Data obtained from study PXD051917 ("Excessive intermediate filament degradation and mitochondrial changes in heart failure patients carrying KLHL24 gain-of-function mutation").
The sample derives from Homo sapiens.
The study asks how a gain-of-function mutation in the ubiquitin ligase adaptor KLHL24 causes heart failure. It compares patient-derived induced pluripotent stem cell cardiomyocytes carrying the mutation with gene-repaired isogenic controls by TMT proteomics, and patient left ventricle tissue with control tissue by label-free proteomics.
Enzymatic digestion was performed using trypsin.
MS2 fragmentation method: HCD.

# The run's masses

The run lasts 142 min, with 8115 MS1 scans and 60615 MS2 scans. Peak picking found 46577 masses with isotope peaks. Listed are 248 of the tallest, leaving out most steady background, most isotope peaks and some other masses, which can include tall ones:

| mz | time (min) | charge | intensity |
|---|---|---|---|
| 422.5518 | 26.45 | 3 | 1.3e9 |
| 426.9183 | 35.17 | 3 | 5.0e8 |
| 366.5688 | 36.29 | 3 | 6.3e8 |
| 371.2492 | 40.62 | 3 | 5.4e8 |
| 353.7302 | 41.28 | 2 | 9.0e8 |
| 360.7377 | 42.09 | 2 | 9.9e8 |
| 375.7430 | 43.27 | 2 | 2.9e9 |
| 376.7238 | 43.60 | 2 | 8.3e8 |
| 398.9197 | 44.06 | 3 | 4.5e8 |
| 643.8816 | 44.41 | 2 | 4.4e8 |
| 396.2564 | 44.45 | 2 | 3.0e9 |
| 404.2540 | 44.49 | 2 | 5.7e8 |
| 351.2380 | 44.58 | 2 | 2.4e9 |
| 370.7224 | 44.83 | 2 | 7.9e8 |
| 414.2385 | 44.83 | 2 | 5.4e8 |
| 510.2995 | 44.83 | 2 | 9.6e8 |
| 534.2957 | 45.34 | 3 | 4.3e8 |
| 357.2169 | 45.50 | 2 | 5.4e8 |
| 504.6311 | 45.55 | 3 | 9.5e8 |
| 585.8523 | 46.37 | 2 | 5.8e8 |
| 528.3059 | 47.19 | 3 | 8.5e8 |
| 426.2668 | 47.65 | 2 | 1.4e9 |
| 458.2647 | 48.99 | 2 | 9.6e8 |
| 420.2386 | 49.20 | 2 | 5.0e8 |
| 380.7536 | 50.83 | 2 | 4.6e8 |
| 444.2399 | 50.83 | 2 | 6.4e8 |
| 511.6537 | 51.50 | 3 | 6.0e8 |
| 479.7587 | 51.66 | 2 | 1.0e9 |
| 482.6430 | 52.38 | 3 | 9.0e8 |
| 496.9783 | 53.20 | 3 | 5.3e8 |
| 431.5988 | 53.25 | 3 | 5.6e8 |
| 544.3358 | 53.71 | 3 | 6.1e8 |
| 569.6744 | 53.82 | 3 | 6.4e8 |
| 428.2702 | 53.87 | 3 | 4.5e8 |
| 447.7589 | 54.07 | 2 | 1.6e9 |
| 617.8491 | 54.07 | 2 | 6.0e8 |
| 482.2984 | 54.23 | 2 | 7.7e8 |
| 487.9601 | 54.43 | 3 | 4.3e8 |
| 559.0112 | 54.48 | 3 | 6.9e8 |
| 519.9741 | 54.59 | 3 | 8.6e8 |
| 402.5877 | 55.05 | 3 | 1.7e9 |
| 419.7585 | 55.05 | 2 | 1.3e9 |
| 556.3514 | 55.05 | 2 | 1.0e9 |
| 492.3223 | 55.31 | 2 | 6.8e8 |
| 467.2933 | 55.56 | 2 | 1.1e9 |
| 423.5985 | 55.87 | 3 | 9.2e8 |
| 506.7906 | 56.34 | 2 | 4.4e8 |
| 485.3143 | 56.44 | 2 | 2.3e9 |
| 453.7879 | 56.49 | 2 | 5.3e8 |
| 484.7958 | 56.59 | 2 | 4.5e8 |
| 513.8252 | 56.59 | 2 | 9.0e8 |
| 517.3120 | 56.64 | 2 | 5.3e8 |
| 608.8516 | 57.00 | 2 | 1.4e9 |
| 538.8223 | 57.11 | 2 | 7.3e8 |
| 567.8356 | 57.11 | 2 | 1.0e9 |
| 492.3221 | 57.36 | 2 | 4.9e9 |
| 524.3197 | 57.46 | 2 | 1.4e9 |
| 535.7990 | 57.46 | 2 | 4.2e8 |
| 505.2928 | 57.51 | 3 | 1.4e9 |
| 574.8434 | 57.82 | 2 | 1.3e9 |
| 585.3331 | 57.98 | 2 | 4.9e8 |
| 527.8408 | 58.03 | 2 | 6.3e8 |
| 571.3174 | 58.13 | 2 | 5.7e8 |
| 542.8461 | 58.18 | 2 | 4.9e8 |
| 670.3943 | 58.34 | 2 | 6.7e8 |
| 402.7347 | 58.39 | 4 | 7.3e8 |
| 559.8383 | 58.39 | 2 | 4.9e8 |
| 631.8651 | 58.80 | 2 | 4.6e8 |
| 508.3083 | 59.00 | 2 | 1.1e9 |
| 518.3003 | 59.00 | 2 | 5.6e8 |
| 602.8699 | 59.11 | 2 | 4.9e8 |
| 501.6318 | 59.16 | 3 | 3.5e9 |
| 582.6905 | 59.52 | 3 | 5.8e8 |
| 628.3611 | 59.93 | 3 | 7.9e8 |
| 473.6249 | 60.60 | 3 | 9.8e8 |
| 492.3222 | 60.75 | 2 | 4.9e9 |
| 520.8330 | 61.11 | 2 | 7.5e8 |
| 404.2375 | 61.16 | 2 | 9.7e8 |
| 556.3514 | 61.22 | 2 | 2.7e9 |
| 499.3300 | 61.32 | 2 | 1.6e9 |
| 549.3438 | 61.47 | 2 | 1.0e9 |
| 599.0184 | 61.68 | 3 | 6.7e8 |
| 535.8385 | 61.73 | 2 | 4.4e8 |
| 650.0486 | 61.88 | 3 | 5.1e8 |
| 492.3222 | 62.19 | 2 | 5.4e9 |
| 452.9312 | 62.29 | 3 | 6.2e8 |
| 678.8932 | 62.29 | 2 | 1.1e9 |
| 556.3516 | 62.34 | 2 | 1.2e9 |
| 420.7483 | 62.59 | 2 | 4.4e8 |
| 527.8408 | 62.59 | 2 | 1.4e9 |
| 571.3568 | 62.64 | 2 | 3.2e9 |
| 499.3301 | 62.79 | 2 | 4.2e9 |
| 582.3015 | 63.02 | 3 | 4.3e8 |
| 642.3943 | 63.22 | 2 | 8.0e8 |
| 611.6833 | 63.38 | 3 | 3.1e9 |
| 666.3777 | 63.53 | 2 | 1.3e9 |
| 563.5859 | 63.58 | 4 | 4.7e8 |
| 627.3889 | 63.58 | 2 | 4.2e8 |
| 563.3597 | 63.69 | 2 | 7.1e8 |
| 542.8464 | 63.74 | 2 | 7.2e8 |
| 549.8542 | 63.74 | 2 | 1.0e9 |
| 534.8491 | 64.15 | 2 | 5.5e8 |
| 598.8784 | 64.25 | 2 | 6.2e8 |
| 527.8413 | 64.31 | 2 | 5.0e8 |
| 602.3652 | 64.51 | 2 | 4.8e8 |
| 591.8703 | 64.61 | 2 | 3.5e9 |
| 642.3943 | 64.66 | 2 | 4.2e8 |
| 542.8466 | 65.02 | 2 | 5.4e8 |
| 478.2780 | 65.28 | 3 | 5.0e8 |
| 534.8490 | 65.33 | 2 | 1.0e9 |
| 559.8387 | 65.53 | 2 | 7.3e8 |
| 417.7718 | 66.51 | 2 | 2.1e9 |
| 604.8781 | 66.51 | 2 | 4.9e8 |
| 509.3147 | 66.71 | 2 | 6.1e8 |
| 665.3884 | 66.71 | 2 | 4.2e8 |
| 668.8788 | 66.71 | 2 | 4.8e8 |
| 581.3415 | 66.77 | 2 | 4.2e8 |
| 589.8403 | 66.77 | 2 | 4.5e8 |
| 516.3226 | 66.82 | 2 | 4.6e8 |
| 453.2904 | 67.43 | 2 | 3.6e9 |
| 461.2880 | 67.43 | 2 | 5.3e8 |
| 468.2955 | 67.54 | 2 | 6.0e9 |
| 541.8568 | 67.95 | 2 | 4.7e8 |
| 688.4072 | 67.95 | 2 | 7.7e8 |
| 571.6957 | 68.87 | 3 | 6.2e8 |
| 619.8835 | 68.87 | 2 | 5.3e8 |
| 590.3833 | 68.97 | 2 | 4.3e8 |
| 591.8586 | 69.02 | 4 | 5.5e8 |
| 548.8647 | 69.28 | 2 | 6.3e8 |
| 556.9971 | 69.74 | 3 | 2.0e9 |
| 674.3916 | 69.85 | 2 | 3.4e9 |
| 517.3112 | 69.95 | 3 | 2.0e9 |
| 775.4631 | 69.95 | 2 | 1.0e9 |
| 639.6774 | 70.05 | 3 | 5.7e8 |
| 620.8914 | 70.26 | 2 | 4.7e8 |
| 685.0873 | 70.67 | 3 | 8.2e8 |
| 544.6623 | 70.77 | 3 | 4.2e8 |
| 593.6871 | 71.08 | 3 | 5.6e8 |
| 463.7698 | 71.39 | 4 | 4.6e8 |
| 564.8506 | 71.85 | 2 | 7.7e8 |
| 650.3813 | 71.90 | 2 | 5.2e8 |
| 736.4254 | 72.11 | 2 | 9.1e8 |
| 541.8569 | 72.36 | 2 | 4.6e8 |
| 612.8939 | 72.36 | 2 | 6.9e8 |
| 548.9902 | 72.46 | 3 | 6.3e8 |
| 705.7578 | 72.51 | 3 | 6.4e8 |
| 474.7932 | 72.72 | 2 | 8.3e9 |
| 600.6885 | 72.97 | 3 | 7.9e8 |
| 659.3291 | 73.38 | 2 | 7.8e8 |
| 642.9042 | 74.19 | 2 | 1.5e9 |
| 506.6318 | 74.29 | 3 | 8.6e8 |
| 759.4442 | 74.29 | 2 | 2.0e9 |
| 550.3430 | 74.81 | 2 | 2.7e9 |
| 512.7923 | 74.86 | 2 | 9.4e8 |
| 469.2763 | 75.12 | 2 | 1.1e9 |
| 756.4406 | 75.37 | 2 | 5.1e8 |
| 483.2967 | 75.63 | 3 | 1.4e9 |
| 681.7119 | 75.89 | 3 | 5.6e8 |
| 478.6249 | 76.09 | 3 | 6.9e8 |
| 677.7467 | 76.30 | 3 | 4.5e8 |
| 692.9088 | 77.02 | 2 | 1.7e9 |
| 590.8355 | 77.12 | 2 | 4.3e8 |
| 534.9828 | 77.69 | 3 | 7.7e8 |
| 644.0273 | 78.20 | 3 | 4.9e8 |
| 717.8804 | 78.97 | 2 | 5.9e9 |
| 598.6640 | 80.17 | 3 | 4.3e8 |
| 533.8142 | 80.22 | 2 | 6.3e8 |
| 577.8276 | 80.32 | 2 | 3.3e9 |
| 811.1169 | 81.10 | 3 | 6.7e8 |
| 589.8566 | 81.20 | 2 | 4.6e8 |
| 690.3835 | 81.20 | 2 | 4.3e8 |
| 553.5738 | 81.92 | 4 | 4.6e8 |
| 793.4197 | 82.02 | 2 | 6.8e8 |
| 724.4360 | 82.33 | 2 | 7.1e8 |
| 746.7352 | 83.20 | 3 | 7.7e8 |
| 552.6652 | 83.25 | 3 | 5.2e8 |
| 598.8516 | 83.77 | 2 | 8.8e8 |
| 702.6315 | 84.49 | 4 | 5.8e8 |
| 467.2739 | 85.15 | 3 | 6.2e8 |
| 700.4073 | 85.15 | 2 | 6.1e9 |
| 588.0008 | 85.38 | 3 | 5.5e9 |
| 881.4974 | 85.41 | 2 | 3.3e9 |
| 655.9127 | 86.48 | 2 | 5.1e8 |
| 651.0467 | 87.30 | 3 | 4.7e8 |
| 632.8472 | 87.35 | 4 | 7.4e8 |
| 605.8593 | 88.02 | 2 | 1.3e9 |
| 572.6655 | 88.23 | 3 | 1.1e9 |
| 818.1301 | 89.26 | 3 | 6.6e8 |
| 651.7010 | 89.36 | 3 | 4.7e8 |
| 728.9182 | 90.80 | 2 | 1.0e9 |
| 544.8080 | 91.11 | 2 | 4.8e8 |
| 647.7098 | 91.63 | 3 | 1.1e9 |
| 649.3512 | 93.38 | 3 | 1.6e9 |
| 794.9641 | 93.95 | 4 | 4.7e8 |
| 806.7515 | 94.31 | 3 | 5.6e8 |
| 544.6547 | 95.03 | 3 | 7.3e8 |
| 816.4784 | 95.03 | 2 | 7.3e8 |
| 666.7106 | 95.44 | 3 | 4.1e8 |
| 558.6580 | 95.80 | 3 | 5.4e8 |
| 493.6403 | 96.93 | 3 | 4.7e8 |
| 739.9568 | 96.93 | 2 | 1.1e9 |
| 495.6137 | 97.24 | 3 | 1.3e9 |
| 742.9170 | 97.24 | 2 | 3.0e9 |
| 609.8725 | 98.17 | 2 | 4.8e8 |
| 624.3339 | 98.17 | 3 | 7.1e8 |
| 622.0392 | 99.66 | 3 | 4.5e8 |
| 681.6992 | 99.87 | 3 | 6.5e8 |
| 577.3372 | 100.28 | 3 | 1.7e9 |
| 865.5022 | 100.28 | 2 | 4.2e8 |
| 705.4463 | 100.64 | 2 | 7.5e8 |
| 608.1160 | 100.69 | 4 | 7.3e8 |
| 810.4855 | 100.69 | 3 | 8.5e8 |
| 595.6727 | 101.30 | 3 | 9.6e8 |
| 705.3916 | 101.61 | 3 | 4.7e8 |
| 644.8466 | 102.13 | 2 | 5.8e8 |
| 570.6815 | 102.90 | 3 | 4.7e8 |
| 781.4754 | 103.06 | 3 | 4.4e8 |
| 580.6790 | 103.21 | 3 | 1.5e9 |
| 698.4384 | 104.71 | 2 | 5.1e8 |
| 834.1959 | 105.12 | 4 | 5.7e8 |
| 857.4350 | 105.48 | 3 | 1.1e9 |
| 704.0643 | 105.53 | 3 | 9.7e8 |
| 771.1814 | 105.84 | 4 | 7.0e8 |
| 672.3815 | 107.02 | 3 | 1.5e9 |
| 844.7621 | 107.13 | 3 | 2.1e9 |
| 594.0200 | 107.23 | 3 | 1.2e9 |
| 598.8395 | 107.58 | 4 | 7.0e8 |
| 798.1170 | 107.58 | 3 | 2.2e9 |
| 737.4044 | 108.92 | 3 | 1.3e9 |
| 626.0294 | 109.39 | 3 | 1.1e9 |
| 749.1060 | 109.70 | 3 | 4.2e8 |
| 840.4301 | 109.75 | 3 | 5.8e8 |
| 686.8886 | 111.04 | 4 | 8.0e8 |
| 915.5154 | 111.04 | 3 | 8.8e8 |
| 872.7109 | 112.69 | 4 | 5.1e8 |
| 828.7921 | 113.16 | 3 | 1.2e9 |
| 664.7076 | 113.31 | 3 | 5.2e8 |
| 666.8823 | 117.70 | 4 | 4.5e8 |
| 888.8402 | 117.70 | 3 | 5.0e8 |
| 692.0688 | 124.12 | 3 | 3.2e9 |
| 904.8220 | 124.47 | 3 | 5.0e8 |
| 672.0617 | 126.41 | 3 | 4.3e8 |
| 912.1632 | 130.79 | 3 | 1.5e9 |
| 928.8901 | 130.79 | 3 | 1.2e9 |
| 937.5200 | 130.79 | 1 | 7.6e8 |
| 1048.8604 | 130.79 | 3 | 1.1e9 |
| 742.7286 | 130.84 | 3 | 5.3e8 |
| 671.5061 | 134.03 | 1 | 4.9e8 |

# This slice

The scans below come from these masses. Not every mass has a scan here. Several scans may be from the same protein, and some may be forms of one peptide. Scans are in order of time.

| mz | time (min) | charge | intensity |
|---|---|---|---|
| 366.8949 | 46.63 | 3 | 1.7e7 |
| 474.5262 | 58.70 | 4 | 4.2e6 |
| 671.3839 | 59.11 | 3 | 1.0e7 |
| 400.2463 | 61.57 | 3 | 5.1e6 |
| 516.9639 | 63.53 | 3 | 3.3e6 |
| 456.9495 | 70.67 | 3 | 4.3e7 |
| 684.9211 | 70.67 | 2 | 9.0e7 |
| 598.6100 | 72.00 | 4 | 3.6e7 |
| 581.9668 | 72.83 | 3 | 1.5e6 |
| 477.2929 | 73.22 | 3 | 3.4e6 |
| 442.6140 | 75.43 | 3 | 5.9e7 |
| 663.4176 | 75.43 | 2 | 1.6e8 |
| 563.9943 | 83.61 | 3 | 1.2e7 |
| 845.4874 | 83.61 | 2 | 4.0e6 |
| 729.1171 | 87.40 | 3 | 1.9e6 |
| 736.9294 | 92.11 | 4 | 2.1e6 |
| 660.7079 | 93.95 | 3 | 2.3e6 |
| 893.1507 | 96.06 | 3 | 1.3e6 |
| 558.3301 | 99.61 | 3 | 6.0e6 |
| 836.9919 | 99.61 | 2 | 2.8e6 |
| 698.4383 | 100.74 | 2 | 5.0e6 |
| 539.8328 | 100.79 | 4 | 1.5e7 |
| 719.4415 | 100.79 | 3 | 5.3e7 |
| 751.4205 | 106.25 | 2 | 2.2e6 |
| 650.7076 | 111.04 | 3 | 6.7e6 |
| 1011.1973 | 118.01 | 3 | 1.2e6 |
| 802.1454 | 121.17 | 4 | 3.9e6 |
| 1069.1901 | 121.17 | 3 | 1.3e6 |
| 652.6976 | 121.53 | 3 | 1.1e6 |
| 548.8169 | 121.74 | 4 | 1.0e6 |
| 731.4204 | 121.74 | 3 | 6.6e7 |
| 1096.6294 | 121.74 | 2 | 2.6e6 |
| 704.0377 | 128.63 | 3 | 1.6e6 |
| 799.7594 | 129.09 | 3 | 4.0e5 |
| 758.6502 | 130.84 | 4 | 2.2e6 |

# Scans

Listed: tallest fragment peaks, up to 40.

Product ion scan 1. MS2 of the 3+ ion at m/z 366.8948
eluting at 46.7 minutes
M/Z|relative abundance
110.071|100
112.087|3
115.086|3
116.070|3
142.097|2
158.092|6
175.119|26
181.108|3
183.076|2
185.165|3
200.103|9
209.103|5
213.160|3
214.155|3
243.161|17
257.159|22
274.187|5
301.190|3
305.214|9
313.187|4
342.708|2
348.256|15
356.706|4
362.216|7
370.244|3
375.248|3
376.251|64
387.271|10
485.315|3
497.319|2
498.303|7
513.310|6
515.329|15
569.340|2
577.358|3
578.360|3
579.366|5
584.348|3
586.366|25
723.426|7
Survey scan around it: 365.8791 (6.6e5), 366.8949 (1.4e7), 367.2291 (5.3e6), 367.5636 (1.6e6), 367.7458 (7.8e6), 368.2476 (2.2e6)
Best candidate: [TMTpro]-AHAQLVR
Certainty: 99%
Peak annotations:
mz,ion
110.071,immonium H
376.251,b1
175.119,y1
586.366,y5
257.159,b2 2+
515.329,y4
348.256,a1
387.271,y3
200.103,int. AQ
305.214,whole tag
362.216,y6 2+
498.303,y4-NH3
723.426,y6
158.092,y1-NH3
513.310,b2
209.103,int. HA
274.187,y2
356.706,b4 2+
313.187,int. AQL
181.108,int. HA-CO
185.165,int. LV-CO
112.087,immonium R-NH3
485.315,a2
584.348,b3
370.244,y3-NH3
213.160,int. LV
497.319,y4-H2O
569.340,y5-NH3

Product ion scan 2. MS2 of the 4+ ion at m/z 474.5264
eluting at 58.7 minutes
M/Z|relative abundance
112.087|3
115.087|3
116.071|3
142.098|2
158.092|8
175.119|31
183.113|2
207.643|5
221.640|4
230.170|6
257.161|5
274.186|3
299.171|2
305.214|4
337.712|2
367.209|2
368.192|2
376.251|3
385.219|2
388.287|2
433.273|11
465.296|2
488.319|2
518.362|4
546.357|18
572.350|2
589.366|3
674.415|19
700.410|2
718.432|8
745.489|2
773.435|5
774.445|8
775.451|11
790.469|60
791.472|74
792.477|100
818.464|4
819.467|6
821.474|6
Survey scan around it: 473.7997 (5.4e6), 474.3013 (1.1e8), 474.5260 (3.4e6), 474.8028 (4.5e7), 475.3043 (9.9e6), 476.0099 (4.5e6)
Best candidate: [TMTpro]-HK[TMTpro]SETDTSLIR
Certainty: 90%
Peak annotations:
mz,ion
175.119,y1
158.092,y1-NH3
305.214,whole tag
221.640,b1 2+
589.366,y5
112.087,immonium R-NH3
572.350,y5-NH3
488.319,y4

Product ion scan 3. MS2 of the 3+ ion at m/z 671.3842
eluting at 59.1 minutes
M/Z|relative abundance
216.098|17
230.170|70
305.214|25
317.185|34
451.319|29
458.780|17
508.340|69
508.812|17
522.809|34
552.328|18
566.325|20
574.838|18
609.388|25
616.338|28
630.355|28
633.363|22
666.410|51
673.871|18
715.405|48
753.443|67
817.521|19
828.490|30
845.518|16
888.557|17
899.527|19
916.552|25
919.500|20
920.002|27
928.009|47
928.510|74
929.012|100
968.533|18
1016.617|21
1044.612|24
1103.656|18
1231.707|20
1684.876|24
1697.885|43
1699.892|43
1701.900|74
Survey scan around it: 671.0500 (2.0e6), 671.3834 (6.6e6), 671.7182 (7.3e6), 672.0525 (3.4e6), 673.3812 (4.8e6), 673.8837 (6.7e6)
Best candidate: [TMTpro]-GRDVIAQSQSGTGK[TMTpro]
Certainty: 99%
Peak annotations:
mz,ion
508.340,y2
753.443,y5
666.410,y4
715.405,b4-NH3
522.809,b7 2+
317.185,b3 2+
828.490,b5-NH3
451.319,y1
616.338,b3-NH3
630.355,b9 2+
305.214,whole tag
916.552,b6
609.388,y3
1044.612,b7
633.363,b3
1016.617,a7
566.325,b8 2+
817.521,a5
899.527,b6-NH3
968.533,y7
673.871,b10 2+
458.780,b6 2+
888.557,a6
216.098,int. QS
845.518,b5

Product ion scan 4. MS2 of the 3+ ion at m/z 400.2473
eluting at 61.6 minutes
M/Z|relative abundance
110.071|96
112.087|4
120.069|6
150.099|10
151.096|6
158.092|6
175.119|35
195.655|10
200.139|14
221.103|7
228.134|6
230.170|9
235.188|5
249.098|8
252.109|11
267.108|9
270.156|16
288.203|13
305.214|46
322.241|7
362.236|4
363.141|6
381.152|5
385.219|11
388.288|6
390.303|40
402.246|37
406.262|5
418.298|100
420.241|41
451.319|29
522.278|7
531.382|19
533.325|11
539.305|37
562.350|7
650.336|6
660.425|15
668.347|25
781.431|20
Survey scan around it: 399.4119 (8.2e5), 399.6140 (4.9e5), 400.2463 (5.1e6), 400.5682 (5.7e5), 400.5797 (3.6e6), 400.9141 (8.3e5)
Best candidate: [TMTpro]-IIEHNIR
Certainty: 99%
Peak annotations:
mz,ion
418.298,b1
110.071,immonium H
305.214,whole tag
390.303,a1
539.305,y4
402.246,y3
175.119,y1
668.347,y5
781.431,y6
531.382,b2
270.156,y4 2+
660.425,b3
200.139,int. NI-CO
288.203,y2
252.109,int. HN
385.219,y3-NH3
267.108,int. EH
249.098,int. EH-H2O
522.278,y4-NH3
650.336,y5-H2O
158.092,y1-NH3
228.134,int. NI
363.141,int. EHN-H2O
381.152,int. EHN
112.087,immonium R-NH3

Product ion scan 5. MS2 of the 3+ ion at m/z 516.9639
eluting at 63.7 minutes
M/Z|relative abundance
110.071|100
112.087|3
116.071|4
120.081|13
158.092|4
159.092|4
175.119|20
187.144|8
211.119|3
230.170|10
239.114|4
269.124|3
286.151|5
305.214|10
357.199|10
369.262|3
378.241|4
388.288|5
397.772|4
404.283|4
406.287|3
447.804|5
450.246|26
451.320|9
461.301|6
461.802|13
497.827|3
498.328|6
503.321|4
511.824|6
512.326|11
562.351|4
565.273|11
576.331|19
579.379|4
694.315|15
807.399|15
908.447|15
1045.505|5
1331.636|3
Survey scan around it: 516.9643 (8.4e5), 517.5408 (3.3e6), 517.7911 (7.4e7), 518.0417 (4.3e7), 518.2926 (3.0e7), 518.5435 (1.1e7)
Best candidate: [TMTpro]-AAEHAWQK[TMTpro]
Certainty: 98%
Peak annotations:
mz,ion
110.071,immonium H
576.331,b3
305.214,whole tag
357.199,b4 2+
451.320,y1
579.379,y2
562.351,y2-NH3
159.092,immonium W
Likely interfering peptide: [TMTpro]-K[TMTpro]GQTHTLEDFQR [z=4] - y1 175.119, y3 450.246, y4 565.273, y5 694.315, y6 807.399, y7 908.447, y8 1045.505, y11 1331.636

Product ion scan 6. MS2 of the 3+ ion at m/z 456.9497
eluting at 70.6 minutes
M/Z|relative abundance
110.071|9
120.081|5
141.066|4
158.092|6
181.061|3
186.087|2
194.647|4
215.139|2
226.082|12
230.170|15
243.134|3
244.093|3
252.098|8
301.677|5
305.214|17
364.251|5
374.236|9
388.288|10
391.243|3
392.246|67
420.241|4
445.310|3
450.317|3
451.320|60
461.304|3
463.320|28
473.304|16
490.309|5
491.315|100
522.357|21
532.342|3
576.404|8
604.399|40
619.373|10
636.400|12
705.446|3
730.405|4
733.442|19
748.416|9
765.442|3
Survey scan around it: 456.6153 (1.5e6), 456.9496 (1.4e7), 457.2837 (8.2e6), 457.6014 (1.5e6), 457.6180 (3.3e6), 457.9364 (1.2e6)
Best candidate: [TMTpro]-SVIENAK[TMTpro]
Certainty: 90%
Alternatives: [TMTpro]-SVLENAK[TMTpro] - 5%
Leucine and isoleucine cannot be told apart here.
Peak annotations under the best match:
mz,ion
491.315,b2
392.246,b1
451.320,y1
604.399,b3
463.320,a2
522.357,y2
733.442,b4
305.214,whole tag
473.304,b2-H2O
226.082,int. EN-H2O
636.400,y3
619.373,y3-NH3
748.416,y4-NH3
576.404,a3
158.092,int. NA-CO
364.251,a1
244.093,int. EN
705.446,a4
765.442,y4
243.134,int. IE
186.087,int. NA
215.139,int. IE-CO

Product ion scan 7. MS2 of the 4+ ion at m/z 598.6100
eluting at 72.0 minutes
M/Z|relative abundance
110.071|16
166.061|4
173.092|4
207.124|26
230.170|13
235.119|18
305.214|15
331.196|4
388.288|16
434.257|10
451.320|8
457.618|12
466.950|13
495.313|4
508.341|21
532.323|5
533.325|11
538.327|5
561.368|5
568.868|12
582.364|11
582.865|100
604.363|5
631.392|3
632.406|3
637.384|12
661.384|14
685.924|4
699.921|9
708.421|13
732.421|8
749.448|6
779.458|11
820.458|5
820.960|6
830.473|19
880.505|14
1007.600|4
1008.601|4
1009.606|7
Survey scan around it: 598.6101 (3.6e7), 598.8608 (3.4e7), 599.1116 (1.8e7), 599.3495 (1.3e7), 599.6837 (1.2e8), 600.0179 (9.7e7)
Best candidate: [TMTpro]-EVAGAK[TMTpro]PHITAAEGK[TMTpro]
Certainty: 99%
Peak annotations:
mz,ion
582.865,b6 2+
207.124,int. PH-CO
508.341,y2
235.119,int. PH
110.071,immonium H
305.214,whole tag
661.384,b4
880.505,y6
708.421,y4
466.950,b8 3+
637.384,y3
533.325,b2
779.458,y5
434.257,b1
699.921,b8 2+
451.320,y1
732.421,b5
561.368,int. GAK[TMTpro]
604.363,b3
538.327,b10 3+
173.092,int. TA
632.406,int. AGAK[TMTpro]
631.392,b7 2+

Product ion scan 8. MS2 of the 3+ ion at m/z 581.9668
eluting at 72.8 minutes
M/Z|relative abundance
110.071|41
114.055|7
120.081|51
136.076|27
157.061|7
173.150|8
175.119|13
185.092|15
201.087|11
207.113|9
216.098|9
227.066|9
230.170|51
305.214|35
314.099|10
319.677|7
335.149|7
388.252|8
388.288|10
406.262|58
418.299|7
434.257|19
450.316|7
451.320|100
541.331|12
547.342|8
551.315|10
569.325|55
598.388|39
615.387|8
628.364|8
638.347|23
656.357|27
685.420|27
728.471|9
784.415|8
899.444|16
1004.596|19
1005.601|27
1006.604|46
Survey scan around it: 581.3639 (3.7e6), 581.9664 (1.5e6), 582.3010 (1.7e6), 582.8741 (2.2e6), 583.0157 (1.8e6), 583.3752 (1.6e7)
Best candidate: [TMTpro]-TYSQDC[Carbamidomethyl]SFK[TMTpro]
Certainty: 99%
Peak annotations:
mz,ion
451.320,y1
406.262,b1
569.325,b2
120.081,immonium F
598.388,y2
305.214,whole tag
656.357,b3
136.076,immonium Y
685.420,y3
638.347,b3-H2O
899.444,b5
541.331,a2
551.315,b2-H2O
216.098,int. SQ
784.415,b4
628.364,a3

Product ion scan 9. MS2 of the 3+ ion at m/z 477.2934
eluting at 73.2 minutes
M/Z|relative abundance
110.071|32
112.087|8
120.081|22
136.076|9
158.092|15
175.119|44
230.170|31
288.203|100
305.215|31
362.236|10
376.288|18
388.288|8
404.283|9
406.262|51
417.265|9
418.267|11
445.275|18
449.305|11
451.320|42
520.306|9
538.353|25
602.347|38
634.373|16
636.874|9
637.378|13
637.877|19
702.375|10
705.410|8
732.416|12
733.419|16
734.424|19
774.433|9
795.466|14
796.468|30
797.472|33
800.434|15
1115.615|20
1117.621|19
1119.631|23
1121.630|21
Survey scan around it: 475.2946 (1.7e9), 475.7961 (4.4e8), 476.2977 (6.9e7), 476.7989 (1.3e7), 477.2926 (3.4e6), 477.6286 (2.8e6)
Best candidate: unknown

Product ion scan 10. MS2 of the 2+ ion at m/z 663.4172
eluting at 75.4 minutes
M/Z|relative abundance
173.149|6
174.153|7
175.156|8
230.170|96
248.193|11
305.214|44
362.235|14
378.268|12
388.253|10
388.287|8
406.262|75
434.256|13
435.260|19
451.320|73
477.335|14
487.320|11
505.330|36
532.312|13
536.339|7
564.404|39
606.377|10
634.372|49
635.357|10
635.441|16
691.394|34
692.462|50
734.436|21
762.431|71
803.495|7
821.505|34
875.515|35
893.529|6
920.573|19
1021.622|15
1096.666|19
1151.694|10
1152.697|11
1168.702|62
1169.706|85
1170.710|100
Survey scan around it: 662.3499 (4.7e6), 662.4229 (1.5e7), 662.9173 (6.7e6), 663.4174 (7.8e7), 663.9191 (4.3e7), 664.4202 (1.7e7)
Best candidate: [TMTpro]-TVEGALK[TMTpro]
Certainty: 99%
Peak annotations:
mz,ion
406.262,b1
451.320,y1
762.431,b5
692.462,y4
634.372,b3
305.214,whole tag
564.404,y2
505.330,b2
875.515,b6
691.394,b4
821.505,y5
734.436,a5
920.573,y6
635.441,y3
477.335,a2
378.268,a1
487.320,b2-H2O
606.377,a3
803.495,y5-H2O

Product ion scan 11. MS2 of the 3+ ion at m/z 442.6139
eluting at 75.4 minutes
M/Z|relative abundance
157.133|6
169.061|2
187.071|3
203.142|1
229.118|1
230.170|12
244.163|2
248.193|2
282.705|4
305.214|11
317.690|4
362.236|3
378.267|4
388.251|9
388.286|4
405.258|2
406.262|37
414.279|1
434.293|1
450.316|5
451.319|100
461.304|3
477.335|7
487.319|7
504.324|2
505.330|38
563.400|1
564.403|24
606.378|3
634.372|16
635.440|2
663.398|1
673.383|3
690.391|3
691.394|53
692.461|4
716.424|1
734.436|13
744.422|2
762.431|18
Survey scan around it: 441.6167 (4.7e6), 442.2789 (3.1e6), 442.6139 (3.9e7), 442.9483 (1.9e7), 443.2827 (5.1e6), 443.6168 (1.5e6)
Same neutral mass as scan 10, in a different charge state and at about the same time. Recurring here: that scan's b2, b3, b4, b5, y1, y2, y3 and y4.
Best candidate: [TMTpro]-TVEGALK[TMTpro]
Certainty: 99%
Peak annotations:
mz,ion
451.319,y1
691.394,b4
505.330,b2
406.262,b1
564.403,y2
762.431,b5
634.372,b3
734.436,a5
305.214,whole tag
487.319,b2-H2O
477.335,a2
692.461,y4
282.705,y2 2+
378.267,a1
187.071,int. EG
673.383,b4-H2O
606.378,a3
744.422,b5-H2O
169.061,int. EG-H2O
635.440,y3
434.293,y1-NH3
663.398,a4
229.118,int. VE

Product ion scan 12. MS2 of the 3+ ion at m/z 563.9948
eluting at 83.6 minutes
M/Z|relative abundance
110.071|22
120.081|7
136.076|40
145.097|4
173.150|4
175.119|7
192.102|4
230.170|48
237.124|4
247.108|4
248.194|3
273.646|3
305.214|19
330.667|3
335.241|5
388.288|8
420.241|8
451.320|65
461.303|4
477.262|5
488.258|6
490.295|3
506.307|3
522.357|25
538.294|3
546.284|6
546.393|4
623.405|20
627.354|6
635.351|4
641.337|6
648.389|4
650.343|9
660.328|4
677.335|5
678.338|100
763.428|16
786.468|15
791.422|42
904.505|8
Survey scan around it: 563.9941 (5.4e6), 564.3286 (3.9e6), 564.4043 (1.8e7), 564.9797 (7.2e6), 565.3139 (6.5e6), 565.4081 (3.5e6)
Best candidate: [TMTpro]-DGSNIIYTAK[TMTpro]
Certainty: 99%
Peak annotations:
mz,ion
678.338,b4
451.320,y1
791.422,b5
136.076,immonium Y
522.357,y2
623.405,y3
305.214,whole tag
763.428,a5
786.468,y4
650.343,a4
420.241,b1
904.505,b6
546.284,b3-H2O
627.354,y9-NH3 2+
477.262,b2
660.328,b4-H2O

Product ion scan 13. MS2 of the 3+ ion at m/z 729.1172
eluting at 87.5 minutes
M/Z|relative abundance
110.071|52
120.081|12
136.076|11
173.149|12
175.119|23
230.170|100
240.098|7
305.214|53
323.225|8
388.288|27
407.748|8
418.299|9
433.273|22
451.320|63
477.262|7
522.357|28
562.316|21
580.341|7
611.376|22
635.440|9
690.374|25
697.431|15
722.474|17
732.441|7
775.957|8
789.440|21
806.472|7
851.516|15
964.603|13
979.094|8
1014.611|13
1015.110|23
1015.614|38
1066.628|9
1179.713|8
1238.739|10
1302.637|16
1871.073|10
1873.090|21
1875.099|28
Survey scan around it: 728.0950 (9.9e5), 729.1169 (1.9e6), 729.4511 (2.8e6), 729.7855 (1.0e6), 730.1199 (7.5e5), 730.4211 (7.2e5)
Best candidate: [TMTpro]-QEQVK[TMTpro]IESLAK[TMTpro]
Certainty: 99%
Peak annotations:
mz,ion
451.320,y1
305.214,whole tag
522.357,y2
690.374,b3
433.273,b1
611.376,b5 2+
562.316,b2
789.440,b4
722.474,y4
851.516,y5
964.603,y6
635.440,y3
775.957,b8 2+
732.441,b7 2+

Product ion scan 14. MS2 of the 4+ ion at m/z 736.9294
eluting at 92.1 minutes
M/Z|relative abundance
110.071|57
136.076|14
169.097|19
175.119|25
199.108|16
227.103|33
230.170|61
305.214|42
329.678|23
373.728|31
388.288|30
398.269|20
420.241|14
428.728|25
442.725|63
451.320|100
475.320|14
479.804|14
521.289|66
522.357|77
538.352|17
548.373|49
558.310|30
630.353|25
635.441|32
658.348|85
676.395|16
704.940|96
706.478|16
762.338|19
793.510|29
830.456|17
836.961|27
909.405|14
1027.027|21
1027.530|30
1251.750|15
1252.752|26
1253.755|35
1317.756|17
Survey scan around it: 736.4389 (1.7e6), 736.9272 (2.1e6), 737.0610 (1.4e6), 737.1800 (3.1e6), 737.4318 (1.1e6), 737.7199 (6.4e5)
Best candidate: [TMTpro]-TDHPEIGEGK[TMTpro]PTPALSALAK[TMTpro]
Certainty: 90%
Peak annotations:
mz,ion
451.320,y1
658.348,b3
522.357,y2
521.289,b2
442.725,b5 2+
110.071,immonium H
305.214,whole tag
227.103,int. PE
635.441,y3
558.310,b10 3+
793.510,y5
836.961,b10 2+
630.353,a3
329.678,b3 2+
169.097,int. PA
199.108,int. PT
706.478,y4
676.395,int. GEGK[TMTpro]

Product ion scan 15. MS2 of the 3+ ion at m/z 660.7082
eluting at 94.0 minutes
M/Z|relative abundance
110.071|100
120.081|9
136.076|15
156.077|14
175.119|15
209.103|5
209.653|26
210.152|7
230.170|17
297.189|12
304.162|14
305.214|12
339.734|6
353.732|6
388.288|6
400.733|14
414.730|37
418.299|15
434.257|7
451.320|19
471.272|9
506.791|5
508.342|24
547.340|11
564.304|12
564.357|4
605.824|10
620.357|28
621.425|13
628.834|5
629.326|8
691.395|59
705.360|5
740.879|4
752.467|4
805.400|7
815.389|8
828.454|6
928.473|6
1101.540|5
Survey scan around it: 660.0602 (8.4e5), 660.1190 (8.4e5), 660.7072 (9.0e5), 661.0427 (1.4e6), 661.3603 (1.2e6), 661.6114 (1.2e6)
Best candidate: [TMTpro]-ISDAHLADTMIGK[TMTpro]
Certainty: 99%
Peak annotations:
mz,ion
110.071,immonium H
691.395,b4
414.730,b5 2+
620.357,b3
508.342,y2
451.320,y1
418.299,b1
621.425,y3
564.304,b8 2+
305.214,whole tag
605.824,b9-H2O 2+
471.272,b6 2+
828.454,b5
209.103,int. AH
506.791,b7 2+
752.467,y4

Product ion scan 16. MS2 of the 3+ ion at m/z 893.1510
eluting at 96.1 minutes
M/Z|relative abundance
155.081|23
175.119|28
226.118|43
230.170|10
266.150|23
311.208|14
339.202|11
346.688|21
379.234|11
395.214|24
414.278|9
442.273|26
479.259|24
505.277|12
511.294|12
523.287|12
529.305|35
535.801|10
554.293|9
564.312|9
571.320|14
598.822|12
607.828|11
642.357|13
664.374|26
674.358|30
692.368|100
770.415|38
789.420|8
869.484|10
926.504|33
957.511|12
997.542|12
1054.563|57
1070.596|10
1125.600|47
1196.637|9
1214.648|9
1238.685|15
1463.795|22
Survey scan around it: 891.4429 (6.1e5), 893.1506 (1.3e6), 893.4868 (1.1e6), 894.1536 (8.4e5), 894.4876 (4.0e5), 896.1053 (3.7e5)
Best candidate: [TMTpro]-HSYPPALGSPGALAGAGVGAAGPLER
Certainty: 99%
Peak annotations:
mz,ion
692.368,b3
1054.563,y12
1125.600,y13
226.118,int. PGA
770.415,y8
529.305,b2
926.504,y10
674.358,b3-H2O
175.119,y1
664.374,a3
442.273,b1
395.214,b4 2+
479.259,b6 2+
266.150,int. PPA
155.081,int. PG
1463.795,y17
346.688,b3 2+
1238.685,y14
571.320,y5
642.357,y6
957.511,b6
997.542,y11
598.822,b9-H2O 2+
511.294,b2-H2O
523.287,int. PPALGS
379.234,int. PPAL
607.828,b9 2+
339.202,int. PALG
535.801,b7 2+
869.484,y9
1070.596,b7
564.312,b8 2+
1196.637,b9-H2O
1214.648,b9
554.293,y5-NH3
414.278,a1
789.420,b4

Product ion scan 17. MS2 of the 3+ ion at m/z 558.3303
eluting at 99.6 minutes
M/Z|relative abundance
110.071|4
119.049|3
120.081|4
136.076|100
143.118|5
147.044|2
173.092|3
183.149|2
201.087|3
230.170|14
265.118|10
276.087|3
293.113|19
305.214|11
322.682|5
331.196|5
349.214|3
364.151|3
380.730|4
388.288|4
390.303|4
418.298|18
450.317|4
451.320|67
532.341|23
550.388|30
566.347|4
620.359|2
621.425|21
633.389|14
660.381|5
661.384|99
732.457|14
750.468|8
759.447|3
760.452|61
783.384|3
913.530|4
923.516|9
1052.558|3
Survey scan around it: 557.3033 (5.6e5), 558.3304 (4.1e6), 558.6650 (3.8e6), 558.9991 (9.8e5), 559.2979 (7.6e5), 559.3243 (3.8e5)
Best candidate: [TMTpro]-LNEVYEAVK[TMTpro]
Certainty: 99%
Peak annotations:
mz,ion
136.076,immonium Y
661.384,b3
451.320,y1
760.452,b4
550.388,y2
532.341,b2
621.425,y3
293.113,int. YE
418.298,b1
633.389,a3
732.457,y4-H2O
305.214,whole tag
265.118,int. YE-CO
923.516,b5
750.468,y4
913.530,y5
390.303,a1
1052.558,b6
201.087,int. EA
364.151,int. YEA
173.092,int. EA-CO

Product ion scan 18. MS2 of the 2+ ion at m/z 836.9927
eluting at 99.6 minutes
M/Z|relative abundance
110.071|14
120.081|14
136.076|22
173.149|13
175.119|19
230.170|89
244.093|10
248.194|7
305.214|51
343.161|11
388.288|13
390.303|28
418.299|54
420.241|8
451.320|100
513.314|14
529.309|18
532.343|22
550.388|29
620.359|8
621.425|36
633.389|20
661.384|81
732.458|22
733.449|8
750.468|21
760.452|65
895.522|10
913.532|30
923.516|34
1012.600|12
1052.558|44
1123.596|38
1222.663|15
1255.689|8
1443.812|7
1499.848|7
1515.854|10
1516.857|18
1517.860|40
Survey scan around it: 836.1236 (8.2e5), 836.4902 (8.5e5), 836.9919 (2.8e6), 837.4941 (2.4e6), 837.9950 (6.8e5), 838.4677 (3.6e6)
The same neutral mass as scan 17, in a different charge state and at about the same time. Recurring here: that scan's b4, b5, b6, y1, y2, y3, y4 and y5.
Best candidate: [TMTpro]-LNEVYEAVK[TMTpro]
Certainty: 99%
Peak annotations:
mz,ion
451.320,y1
661.384,b3
760.452,b4
418.299,b1
305.214,whole tag
1052.558,b6
1123.596,b7
621.425,y3
923.516,b5
913.532,y5
550.388,y2
390.303,a1
136.076,immonium Y
532.343,b2
732.458,y4-H2O
750.468,y4
633.389,a3
1222.663,b8
1012.600,y6
343.161,int. NEV
244.093,int. NE
895.522,y5-H2O
1255.689,y8

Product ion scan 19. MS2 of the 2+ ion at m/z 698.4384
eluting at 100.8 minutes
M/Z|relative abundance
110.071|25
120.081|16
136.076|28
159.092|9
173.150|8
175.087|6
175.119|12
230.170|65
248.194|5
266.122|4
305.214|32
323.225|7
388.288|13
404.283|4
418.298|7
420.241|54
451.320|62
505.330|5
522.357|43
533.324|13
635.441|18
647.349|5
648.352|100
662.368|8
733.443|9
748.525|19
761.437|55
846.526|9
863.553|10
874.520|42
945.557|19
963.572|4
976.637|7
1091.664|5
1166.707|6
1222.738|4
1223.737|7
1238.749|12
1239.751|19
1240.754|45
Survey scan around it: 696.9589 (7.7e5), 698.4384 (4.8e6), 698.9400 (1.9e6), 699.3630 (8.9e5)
Best candidate: [TMTpro]-DIDLLAK[TMTpro]
Certainty: 99%
Peak annotations:
mz,ion
648.352,b3
451.320,y1
761.437,b4
420.241,b1
522.357,y2
874.520,b5
305.214,whole tag
945.557,b6
748.525,y4
635.441,y3
533.324,b2
863.553,y5
846.526,y5-NH3
733.443,a4
976.637,y6
505.330,a2

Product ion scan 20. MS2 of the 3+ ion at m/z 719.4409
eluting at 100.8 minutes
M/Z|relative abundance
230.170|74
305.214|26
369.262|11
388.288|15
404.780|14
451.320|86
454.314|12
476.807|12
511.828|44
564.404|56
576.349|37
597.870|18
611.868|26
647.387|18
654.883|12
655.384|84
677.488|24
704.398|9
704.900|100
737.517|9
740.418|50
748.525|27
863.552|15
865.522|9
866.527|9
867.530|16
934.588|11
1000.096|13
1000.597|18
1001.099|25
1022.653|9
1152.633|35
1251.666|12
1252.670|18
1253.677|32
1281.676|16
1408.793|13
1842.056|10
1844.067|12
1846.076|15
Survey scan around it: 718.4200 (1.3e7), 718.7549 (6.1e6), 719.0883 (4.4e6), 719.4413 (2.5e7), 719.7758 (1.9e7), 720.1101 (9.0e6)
Best candidate: [TMTpro]-K[TMTpro]AVDEAADALLK[TMTpro]
Certainty: 99%
Peak annotations:
mz,ion
704.900,b8 2+
451.320,y1
564.404,y2
740.418,b9 2+
511.828,b4 2+
576.349,b5 2+
748.525,y4
611.868,b6 2+
305.214,whole tag
677.488,y3
647.387,b7 2+
863.552,y5
404.780,b2 2+
1408.793,b8
454.314,b3 2+
369.262,b1 2+
934.588,y6
1022.653,b4
737.517,b1

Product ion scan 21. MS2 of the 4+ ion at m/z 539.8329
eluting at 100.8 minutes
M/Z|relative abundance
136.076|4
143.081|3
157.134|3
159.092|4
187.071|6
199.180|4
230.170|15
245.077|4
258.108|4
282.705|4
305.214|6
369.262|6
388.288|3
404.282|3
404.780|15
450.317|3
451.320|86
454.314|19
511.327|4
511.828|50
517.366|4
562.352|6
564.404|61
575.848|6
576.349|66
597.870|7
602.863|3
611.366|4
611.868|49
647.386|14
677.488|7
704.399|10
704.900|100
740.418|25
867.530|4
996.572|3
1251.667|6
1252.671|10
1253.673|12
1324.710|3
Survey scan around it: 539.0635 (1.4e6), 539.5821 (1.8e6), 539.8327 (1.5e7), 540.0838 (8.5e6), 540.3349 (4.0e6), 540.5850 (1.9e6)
The same neutral mass as scan 20, at another charge and at about the same time. Shared peaks include scan 20's b5 2+, b6 2+, b7 2+, b8 2+, b9 2+, y1, y2 and y3.
Best candidate: [TMTpro]-K[TMTpro]AVDEAADALLK[TMTpro]
Certainty: 99%
Peak annotations:
mz,ion
704.900,b8 2+
451.320,y1
576.349,b5 2+
564.404,y2
511.828,b4 2+
611.868,b6 2+
740.418,b9 2+
454.314,b3 2+
404.780,b2 2+
647.386,b7 2+
677.488,y3
369.262,b1 2+
305.214,whole tag
187.071,int. AD
245.077,int. DE
258.108,int. AAD
282.705,y2 2+
602.863,b6-H2O 2+
143.081,int. AA

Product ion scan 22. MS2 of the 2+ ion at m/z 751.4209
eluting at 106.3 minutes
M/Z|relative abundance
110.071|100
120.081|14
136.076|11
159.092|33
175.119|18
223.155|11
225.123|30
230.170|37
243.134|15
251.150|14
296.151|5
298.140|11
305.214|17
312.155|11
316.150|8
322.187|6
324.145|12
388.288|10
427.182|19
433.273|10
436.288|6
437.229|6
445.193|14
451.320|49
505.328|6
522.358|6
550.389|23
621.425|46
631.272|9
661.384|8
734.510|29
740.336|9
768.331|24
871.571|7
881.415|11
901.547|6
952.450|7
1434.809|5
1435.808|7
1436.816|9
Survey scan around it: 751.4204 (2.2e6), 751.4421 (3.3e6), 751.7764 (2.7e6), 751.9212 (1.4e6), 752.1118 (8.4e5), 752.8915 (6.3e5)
Best candidate: [Acetyl]-SLSDWHLAVK[TMTpro]
Certainty: 99%
Peak annotations:
mz,ion
110.071,immonium H
451.320,y1
621.425,y3
159.092,immonium W
225.123,b2-H2O
734.510,y4
768.331,b6
550.389,y2
427.182,b4-H2O
305.214,whole tag
243.134,b2
445.193,b4
251.150,int. HL
324.145,int. WH
881.415,b7
312.155,b3-H2O
298.140,int. LSD-H2O
223.155,int. HL-CO
631.272,b5
740.336,a6
316.150,int. LSD
952.450,b8
871.571,y5
436.288,y5 2+
437.229,int. WHL
322.187,int. HLA
296.151,int. WH-CO

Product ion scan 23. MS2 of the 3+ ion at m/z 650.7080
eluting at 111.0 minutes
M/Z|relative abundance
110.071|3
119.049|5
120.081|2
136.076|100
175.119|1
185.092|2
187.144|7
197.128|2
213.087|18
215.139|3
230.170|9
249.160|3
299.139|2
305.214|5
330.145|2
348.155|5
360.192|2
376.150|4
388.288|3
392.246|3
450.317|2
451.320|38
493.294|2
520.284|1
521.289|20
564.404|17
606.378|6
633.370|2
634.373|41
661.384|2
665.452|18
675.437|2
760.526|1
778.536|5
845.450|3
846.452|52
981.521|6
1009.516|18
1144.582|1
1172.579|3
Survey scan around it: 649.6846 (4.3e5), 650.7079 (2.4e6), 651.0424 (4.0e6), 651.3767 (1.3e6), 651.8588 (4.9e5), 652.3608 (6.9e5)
Best candidate: [TMTpro]-SELPDYYLTIK[TMTpro]
Certainty: 99%
Peak annotations:
mz,ion
136.076,immonium Y
846.452,b5
634.373,b3
451.320,y1
521.289,b2
1009.516,b6
665.452,y3
213.087,int. PD
564.404,y2
187.144,int. LT-CO
981.521,a6
606.378,a3
305.214,whole tag
778.536,y4
376.150,int. PDY
392.246,b1
1172.579,b7
215.139,int. LT
197.128,int. LT-H2O
493.294,a2
185.092,int. PD-CO
1144.582,a7
760.526,y4-H2O

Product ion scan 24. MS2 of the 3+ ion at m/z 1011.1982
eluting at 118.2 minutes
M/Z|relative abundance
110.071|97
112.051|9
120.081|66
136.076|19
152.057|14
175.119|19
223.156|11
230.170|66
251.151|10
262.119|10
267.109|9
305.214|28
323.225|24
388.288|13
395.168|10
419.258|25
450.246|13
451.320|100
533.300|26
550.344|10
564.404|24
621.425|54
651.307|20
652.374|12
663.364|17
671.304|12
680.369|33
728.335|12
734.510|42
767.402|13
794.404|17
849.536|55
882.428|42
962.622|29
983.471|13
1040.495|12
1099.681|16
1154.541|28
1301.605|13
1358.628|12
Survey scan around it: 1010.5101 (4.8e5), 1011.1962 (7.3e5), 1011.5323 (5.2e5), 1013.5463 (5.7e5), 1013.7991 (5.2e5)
Best candidate: [TMTpro]-NNFSDTGNFGFGIQEHIDLGIK[TMTpro]
Certainty: 99%
Peak annotations:
mz,ion
451.320,y1
110.071,immonium H
120.081,immonium F
849.536,y5
621.425,y3
882.428,b5
734.510,y4
680.369,b3
962.622,y6
1154.541,b8
305.214,whole tag
533.300,b2
419.258,b1
564.404,y2
1099.681,y7
983.471,b6
1301.605,b9
767.402,b4
652.374,a3
1040.495,b7
1358.628,b10
223.156,int. HI-CO
550.344,y7 2+
262.119,int. NF
251.151,int. HI
395.168,int. QEH
267.109,int. EH

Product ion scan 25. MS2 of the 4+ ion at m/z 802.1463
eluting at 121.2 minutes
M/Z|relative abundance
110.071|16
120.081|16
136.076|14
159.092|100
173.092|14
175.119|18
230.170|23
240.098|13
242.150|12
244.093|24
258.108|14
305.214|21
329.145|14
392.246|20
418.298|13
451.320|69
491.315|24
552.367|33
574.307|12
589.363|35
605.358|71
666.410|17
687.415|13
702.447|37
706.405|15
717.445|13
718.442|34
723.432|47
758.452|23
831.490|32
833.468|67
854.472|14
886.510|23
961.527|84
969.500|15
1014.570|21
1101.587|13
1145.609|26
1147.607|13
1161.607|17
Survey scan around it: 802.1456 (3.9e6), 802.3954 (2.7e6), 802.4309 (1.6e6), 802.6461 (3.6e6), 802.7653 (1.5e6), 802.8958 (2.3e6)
Best candidate: [TMTpro]-SVNLDQWTAEQIQC[Carbamidomethyl]MQDMGNTK[TMTpro]
Certainty: 99%
Peak annotations:
mz,ion
159.092,immonium W
961.527,b6
605.358,b3
451.320,y1
833.468,b5
723.432,y4
718.442,b4
552.367,y2
244.093,int. DQ
491.315,b2
305.214,whole tag
392.246,b1
666.410,y3
706.405,y4-NH3
969.500,y6
329.145,int. AEQ
258.108,int. EQ
854.472,y5
173.092,int. TA
240.098,int. EQ-H2O
1147.607,b7
242.150,int. QI
Likely interfering peptide: [TMTpro]-NLGIESQDVMQQATNAILR [z=3] - y1 175.119, b3 589.363, y6 687.415, b4 702.447, y7 758.452, b5 831.490, y8 886.510, y9 1014.570, y10 1145.609, b8 1161.607

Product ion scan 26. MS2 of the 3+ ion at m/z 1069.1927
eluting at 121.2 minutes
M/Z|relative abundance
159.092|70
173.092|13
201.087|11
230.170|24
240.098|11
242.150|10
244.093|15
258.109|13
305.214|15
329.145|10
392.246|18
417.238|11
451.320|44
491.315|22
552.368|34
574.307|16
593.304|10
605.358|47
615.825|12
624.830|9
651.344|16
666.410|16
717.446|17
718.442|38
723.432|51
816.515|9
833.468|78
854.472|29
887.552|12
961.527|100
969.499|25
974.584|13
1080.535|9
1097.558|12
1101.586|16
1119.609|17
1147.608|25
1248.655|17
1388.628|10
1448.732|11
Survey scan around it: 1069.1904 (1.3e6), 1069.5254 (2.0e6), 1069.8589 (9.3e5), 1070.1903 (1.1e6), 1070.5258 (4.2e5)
The same neutral mass as scan 25, in a different charge state and at about the same time. The peaks in common include that scan's b6, b7, y1, y2, y3, y4, y5 and y6.
Best candidate: [TMTpro]-SVNLDQWTAEQIQC[Carbamidomethyl]MQDMGNTK[TMTpro]
Certainty: 99%
Peak annotations:
mz,ion
961.527,b6
833.468,b5
159.092,immonium W
723.432,y4
605.358,b3
451.320,y1
718.442,b4
552.368,y2
854.472,y5
1147.608,b7
969.499,y6
491.315,b2
392.246,b1
1248.655,b8
1119.609,a7
666.410,y3
305.214,whole tag
244.093,int. DQ
173.092,int. TA
258.109,int. EQ
1097.558,y7
201.087,int. AE
1448.732,b10
240.098,int. EQ-H2O
242.150,int. QI
329.145,int. AEQ
1388.628,y9
1080.535,y7-NH3

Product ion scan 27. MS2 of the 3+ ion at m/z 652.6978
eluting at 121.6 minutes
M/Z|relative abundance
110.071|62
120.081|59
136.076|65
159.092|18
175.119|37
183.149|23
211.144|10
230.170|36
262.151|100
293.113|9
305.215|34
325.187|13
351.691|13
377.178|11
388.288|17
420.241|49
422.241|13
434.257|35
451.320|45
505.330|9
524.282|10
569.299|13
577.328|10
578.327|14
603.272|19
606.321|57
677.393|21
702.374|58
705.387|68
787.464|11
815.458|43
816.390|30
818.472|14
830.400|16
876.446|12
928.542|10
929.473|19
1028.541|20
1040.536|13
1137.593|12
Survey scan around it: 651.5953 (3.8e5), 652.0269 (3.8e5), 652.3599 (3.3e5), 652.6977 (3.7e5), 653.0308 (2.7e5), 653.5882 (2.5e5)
Best candidate: [TMTpro]-EPNGLIVLYEVSYR
Certainty: 99%
Peak annotations:
mz,ion
136.076,immonium Y
702.374,b4
815.458,b5
175.119,y1
434.257,b1
305.215,whole tag
816.390,y6
1028.541,y8
929.473,y7
787.464,a5
524.282,y4
928.542,b6

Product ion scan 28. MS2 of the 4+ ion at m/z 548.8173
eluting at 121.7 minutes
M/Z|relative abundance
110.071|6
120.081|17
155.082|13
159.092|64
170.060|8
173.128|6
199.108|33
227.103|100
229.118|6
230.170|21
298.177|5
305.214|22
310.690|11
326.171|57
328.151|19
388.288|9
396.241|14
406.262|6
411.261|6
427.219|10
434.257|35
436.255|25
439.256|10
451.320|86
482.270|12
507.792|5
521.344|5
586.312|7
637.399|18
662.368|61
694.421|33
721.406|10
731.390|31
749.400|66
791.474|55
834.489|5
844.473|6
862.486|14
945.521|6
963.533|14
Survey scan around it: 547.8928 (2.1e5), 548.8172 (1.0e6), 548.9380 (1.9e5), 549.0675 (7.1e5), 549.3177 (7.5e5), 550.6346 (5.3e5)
Best candidate: [TMTpro]-ELDSITPEVLPGWK[TMTpro]
Certainty: 99%
Peak annotations:
mz,ion
227.103,int. PE
451.320,y1
749.400,b4
159.092,immonium W
662.368,b3
326.171,int. PEV
791.474,y4
434.257,b1
199.108,int. TP
694.421,y3
731.390,b4-H2O
305.214,whole tag
328.151,int. TPE
637.399,y2
862.486,b5
396.241,y4 2+
963.533,b6
155.082,int. PG
310.690,y2-NH3 2+
427.219,int. TPEV
721.406,a4
439.256,int. PEVL
844.473,b5-H2O
229.118,int. LD
945.521,b6-H2O
406.262,a1
834.489,a5

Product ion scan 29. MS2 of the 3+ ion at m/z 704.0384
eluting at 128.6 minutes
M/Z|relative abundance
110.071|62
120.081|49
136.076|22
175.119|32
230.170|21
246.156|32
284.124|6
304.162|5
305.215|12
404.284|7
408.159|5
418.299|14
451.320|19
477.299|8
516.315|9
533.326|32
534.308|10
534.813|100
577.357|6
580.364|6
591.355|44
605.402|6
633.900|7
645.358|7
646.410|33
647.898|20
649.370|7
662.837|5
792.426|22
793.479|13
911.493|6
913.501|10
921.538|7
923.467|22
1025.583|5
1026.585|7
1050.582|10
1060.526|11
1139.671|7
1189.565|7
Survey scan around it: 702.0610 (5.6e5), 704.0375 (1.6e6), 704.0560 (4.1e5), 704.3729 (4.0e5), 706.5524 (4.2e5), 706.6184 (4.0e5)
Best candidate: [TMTpro]-LDLFQEHMFEVLER
Certainty: 99%
Peak annotations:
mz,ion
110.071,immonium H
120.081,immonium F
646.410,b3
175.119,y1
533.326,b2
923.467,y7
792.426,y6
418.299,b1
793.479,b4
305.215,whole tag
1060.526,y8
1050.582,b6
516.315,y4
921.538,b5
1189.565,y9
645.358,y5
304.162,y2
408.159,int. MFE

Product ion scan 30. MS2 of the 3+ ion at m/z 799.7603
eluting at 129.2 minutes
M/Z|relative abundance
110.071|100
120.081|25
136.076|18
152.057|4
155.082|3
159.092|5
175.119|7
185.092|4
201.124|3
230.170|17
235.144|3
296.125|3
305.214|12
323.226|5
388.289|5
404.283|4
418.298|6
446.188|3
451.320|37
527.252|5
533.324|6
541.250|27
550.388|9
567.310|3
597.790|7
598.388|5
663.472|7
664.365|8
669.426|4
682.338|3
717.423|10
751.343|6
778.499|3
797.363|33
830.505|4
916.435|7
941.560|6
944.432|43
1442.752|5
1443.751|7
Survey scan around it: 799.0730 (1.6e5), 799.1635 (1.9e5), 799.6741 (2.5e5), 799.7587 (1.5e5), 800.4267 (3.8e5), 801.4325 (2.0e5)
Best candidate: [TMTpro]-FDDDFHIYVYDLVK[TMTpro]
Certainty: 99%
Peak annotations:
mz,ion
110.071,immonium H
944.432,b5
451.320,y1
797.363,b4
541.250,b6 2+
120.081,immonium F
136.076,immonium Y
305.214,whole tag
550.388,y2
663.472,y3
916.435,a5
597.790,b7 2+
941.560,y5
778.499,y4
567.310,b2
682.338,b3

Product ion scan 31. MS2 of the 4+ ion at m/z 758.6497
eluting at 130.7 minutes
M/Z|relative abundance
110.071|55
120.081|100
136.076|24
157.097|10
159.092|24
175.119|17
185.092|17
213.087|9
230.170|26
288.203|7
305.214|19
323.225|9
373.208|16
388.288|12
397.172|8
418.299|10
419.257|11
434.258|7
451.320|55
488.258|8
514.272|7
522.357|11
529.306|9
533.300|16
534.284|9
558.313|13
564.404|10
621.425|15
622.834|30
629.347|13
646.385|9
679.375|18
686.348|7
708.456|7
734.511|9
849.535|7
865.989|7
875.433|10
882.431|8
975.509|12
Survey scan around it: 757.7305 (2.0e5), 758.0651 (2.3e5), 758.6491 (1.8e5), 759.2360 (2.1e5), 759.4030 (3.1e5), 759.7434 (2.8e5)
The same neutral mass as scan 24, in a different charge state, but 12 min later. Shared peaks include scan 24's b1, b2, b5, y1, y2, y3, y4 and y5.
Best candidate: [TMTpro]-NNFSDTGNFGFGIQEHIDLGIK[TMTpro]
Certainty: 90%
Peak annotations:
mz,ion
120.081,immonium F
451.320,y1
110.071,immonium H
305.214,whole tag
533.300,b2
621.425,y3
419.257,b1
564.404,y2
734.511,y4
882.431,b5
849.535,y5
865.989,y13 2+

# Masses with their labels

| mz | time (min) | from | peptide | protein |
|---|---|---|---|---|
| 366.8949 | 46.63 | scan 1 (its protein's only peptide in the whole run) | [TMTpro]-AHAQLVR | GNAQ (rests on one peptide) |
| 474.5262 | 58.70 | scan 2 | [TMTpro]-HK[TMTpro]SETDTSLIR | CCT6A |
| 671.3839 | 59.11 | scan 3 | [TMTpro]-GRDVIAQSQSGTGK[TMTpro] | EIF4A3 |
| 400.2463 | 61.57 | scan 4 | [TMTpro]-IIEHNIR | PBRM1 |
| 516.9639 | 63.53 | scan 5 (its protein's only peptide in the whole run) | [TMTpro]-AAEHAWQK[TMTpro] | USP8 (rests on one peptide) |
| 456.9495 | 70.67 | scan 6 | [TMTpro]-SVIENAK[TMTpro] | IMMT (or a close relative) |
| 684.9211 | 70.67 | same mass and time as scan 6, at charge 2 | [TMTpro]-SVIENAK[TMTpro] | IMMT (or a close relative) |
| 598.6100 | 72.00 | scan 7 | [TMTpro]-EVAGAK[TMTpro]PHITAAEGK[TMTpro] | IMMT |
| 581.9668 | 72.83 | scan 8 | [TMTpro]-TYSQDC[Carbamidomethyl]SFK[TMTpro] | PBRM1 |
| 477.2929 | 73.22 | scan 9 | unknown | - |
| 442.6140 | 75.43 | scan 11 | [TMTpro]-TVEGALK[TMTpro] | IMMT |
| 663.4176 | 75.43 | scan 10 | [TMTpro]-TVEGALK[TMTpro] | IMMT |
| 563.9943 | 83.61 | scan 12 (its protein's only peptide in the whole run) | [TMTpro]-DGSNIIYTAK[TMTpro] | DNAJB4 (rests on one peptide) |
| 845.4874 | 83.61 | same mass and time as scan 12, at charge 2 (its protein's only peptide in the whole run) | [TMTpro]-DGSNIIYTAK[TMTpro] | DNAJB4 (rests on one peptide) |
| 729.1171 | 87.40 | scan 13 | [TMTpro]-QEQVK[TMTpro]IESLAK[TMTpro] | IMMT |
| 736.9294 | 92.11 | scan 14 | [TMTpro]-TDHPEIGEGK[TMTpro]PTPALSALAK[TMTpro] | a variant or close relative of IMMT |
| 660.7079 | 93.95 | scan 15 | [TMTpro]-ISDAHLADTMIGK[TMTpro] | SPIN1 |
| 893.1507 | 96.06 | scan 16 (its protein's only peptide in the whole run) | [TMTpro]-HSYPPALGSPGALAGAGVGAAGPLER | AJUBA (rests on one peptide) |
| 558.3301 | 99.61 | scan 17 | [TMTpro]-LNEVYEAVK[TMTpro] | PBRM1 |
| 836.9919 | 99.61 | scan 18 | [TMTpro]-LNEVYEAVK[TMTpro] | PBRM1 |
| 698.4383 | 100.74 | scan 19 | [TMTpro]-DIDLLAK[TMTpro] | PBRM1 |
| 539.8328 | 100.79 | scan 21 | [TMTpro]-K[TMTpro]AVDEAADALLK[TMTpro] | IMMT |
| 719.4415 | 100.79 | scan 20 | [TMTpro]-K[TMTpro]AVDEAADALLK[TMTpro] | IMMT |
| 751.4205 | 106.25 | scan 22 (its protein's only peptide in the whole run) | [Acetyl]-SLSDWHLAVK[TMTpro] | UBL7 (rests on one peptide) |
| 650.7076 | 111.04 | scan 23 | [TMTpro]-SELPDYYLTIK[TMTpro] | PBRM1 |
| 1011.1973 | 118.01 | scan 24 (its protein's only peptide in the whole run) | [TMTpro]-NNFSDTGNFGFGIQEHIDLGIK[TMTpro] | RPL11 (rests on one peptide) |
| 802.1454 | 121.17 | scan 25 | [TMTpro]-SVNLDQWTAEQIQC[Carbamidomethyl]MQDMGNTK[TMTpro] | SMAP1 |
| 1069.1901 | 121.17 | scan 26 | [TMTpro]-SVNLDQWTAEQIQC[Carbamidomethyl]MQDMGNTK[TMTpro] | SMAP1 |
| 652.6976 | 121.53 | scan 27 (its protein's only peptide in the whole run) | [TMTpro]-EPNGLIVLYEVSYR | INSR (rests on one peptide) |
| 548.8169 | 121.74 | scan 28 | [TMTpro]-ELDSITPEVLPGWK[TMTpro] | IMMT |
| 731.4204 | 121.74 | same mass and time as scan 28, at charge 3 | [TMTpro]-ELDSITPEVLPGWK[TMTpro] | IMMT |
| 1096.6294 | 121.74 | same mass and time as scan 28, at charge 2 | [TMTpro]-ELDSITPEVLPGWK[TMTpro] | IMMT |
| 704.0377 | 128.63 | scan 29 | [TMTpro]-LDLFQEHMFEVLER | PBRM1 |
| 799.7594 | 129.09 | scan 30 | [TMTpro]-FDDDFHIYVYDLVK[TMTpro] | SPIN1 (or a close relative) |
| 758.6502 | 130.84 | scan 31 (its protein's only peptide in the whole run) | [TMTpro]-NNFSDTGNFGFGIQEHIDLGIK[TMTpro] | RPL11 (rests on one peptide) |

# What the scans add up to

- Scans 4, 8, 17, 18, 19, 23 and 29: 6 peptides of Protein polybromo-1 (PBRM1, Q86U86). These scans cover residues 251-257, 570-576, 662-670, 691-701, 837-850 and 946-954 of its 1689 residues.
- Scans 6, 7, 10, 11, 13, 14, 20, 21 and 28: 7 peptides of MICOS complex subunit MIC60 (IMMT, Q16891) or of its close relatives.
- Scans 15 and 30: 2 peptides of Spindlin-1 (SPIN1, Q9Y657). These scans cover residues 123-135 and 247-260 of its 262 residues. 1 of the peptides could also come from a close relative.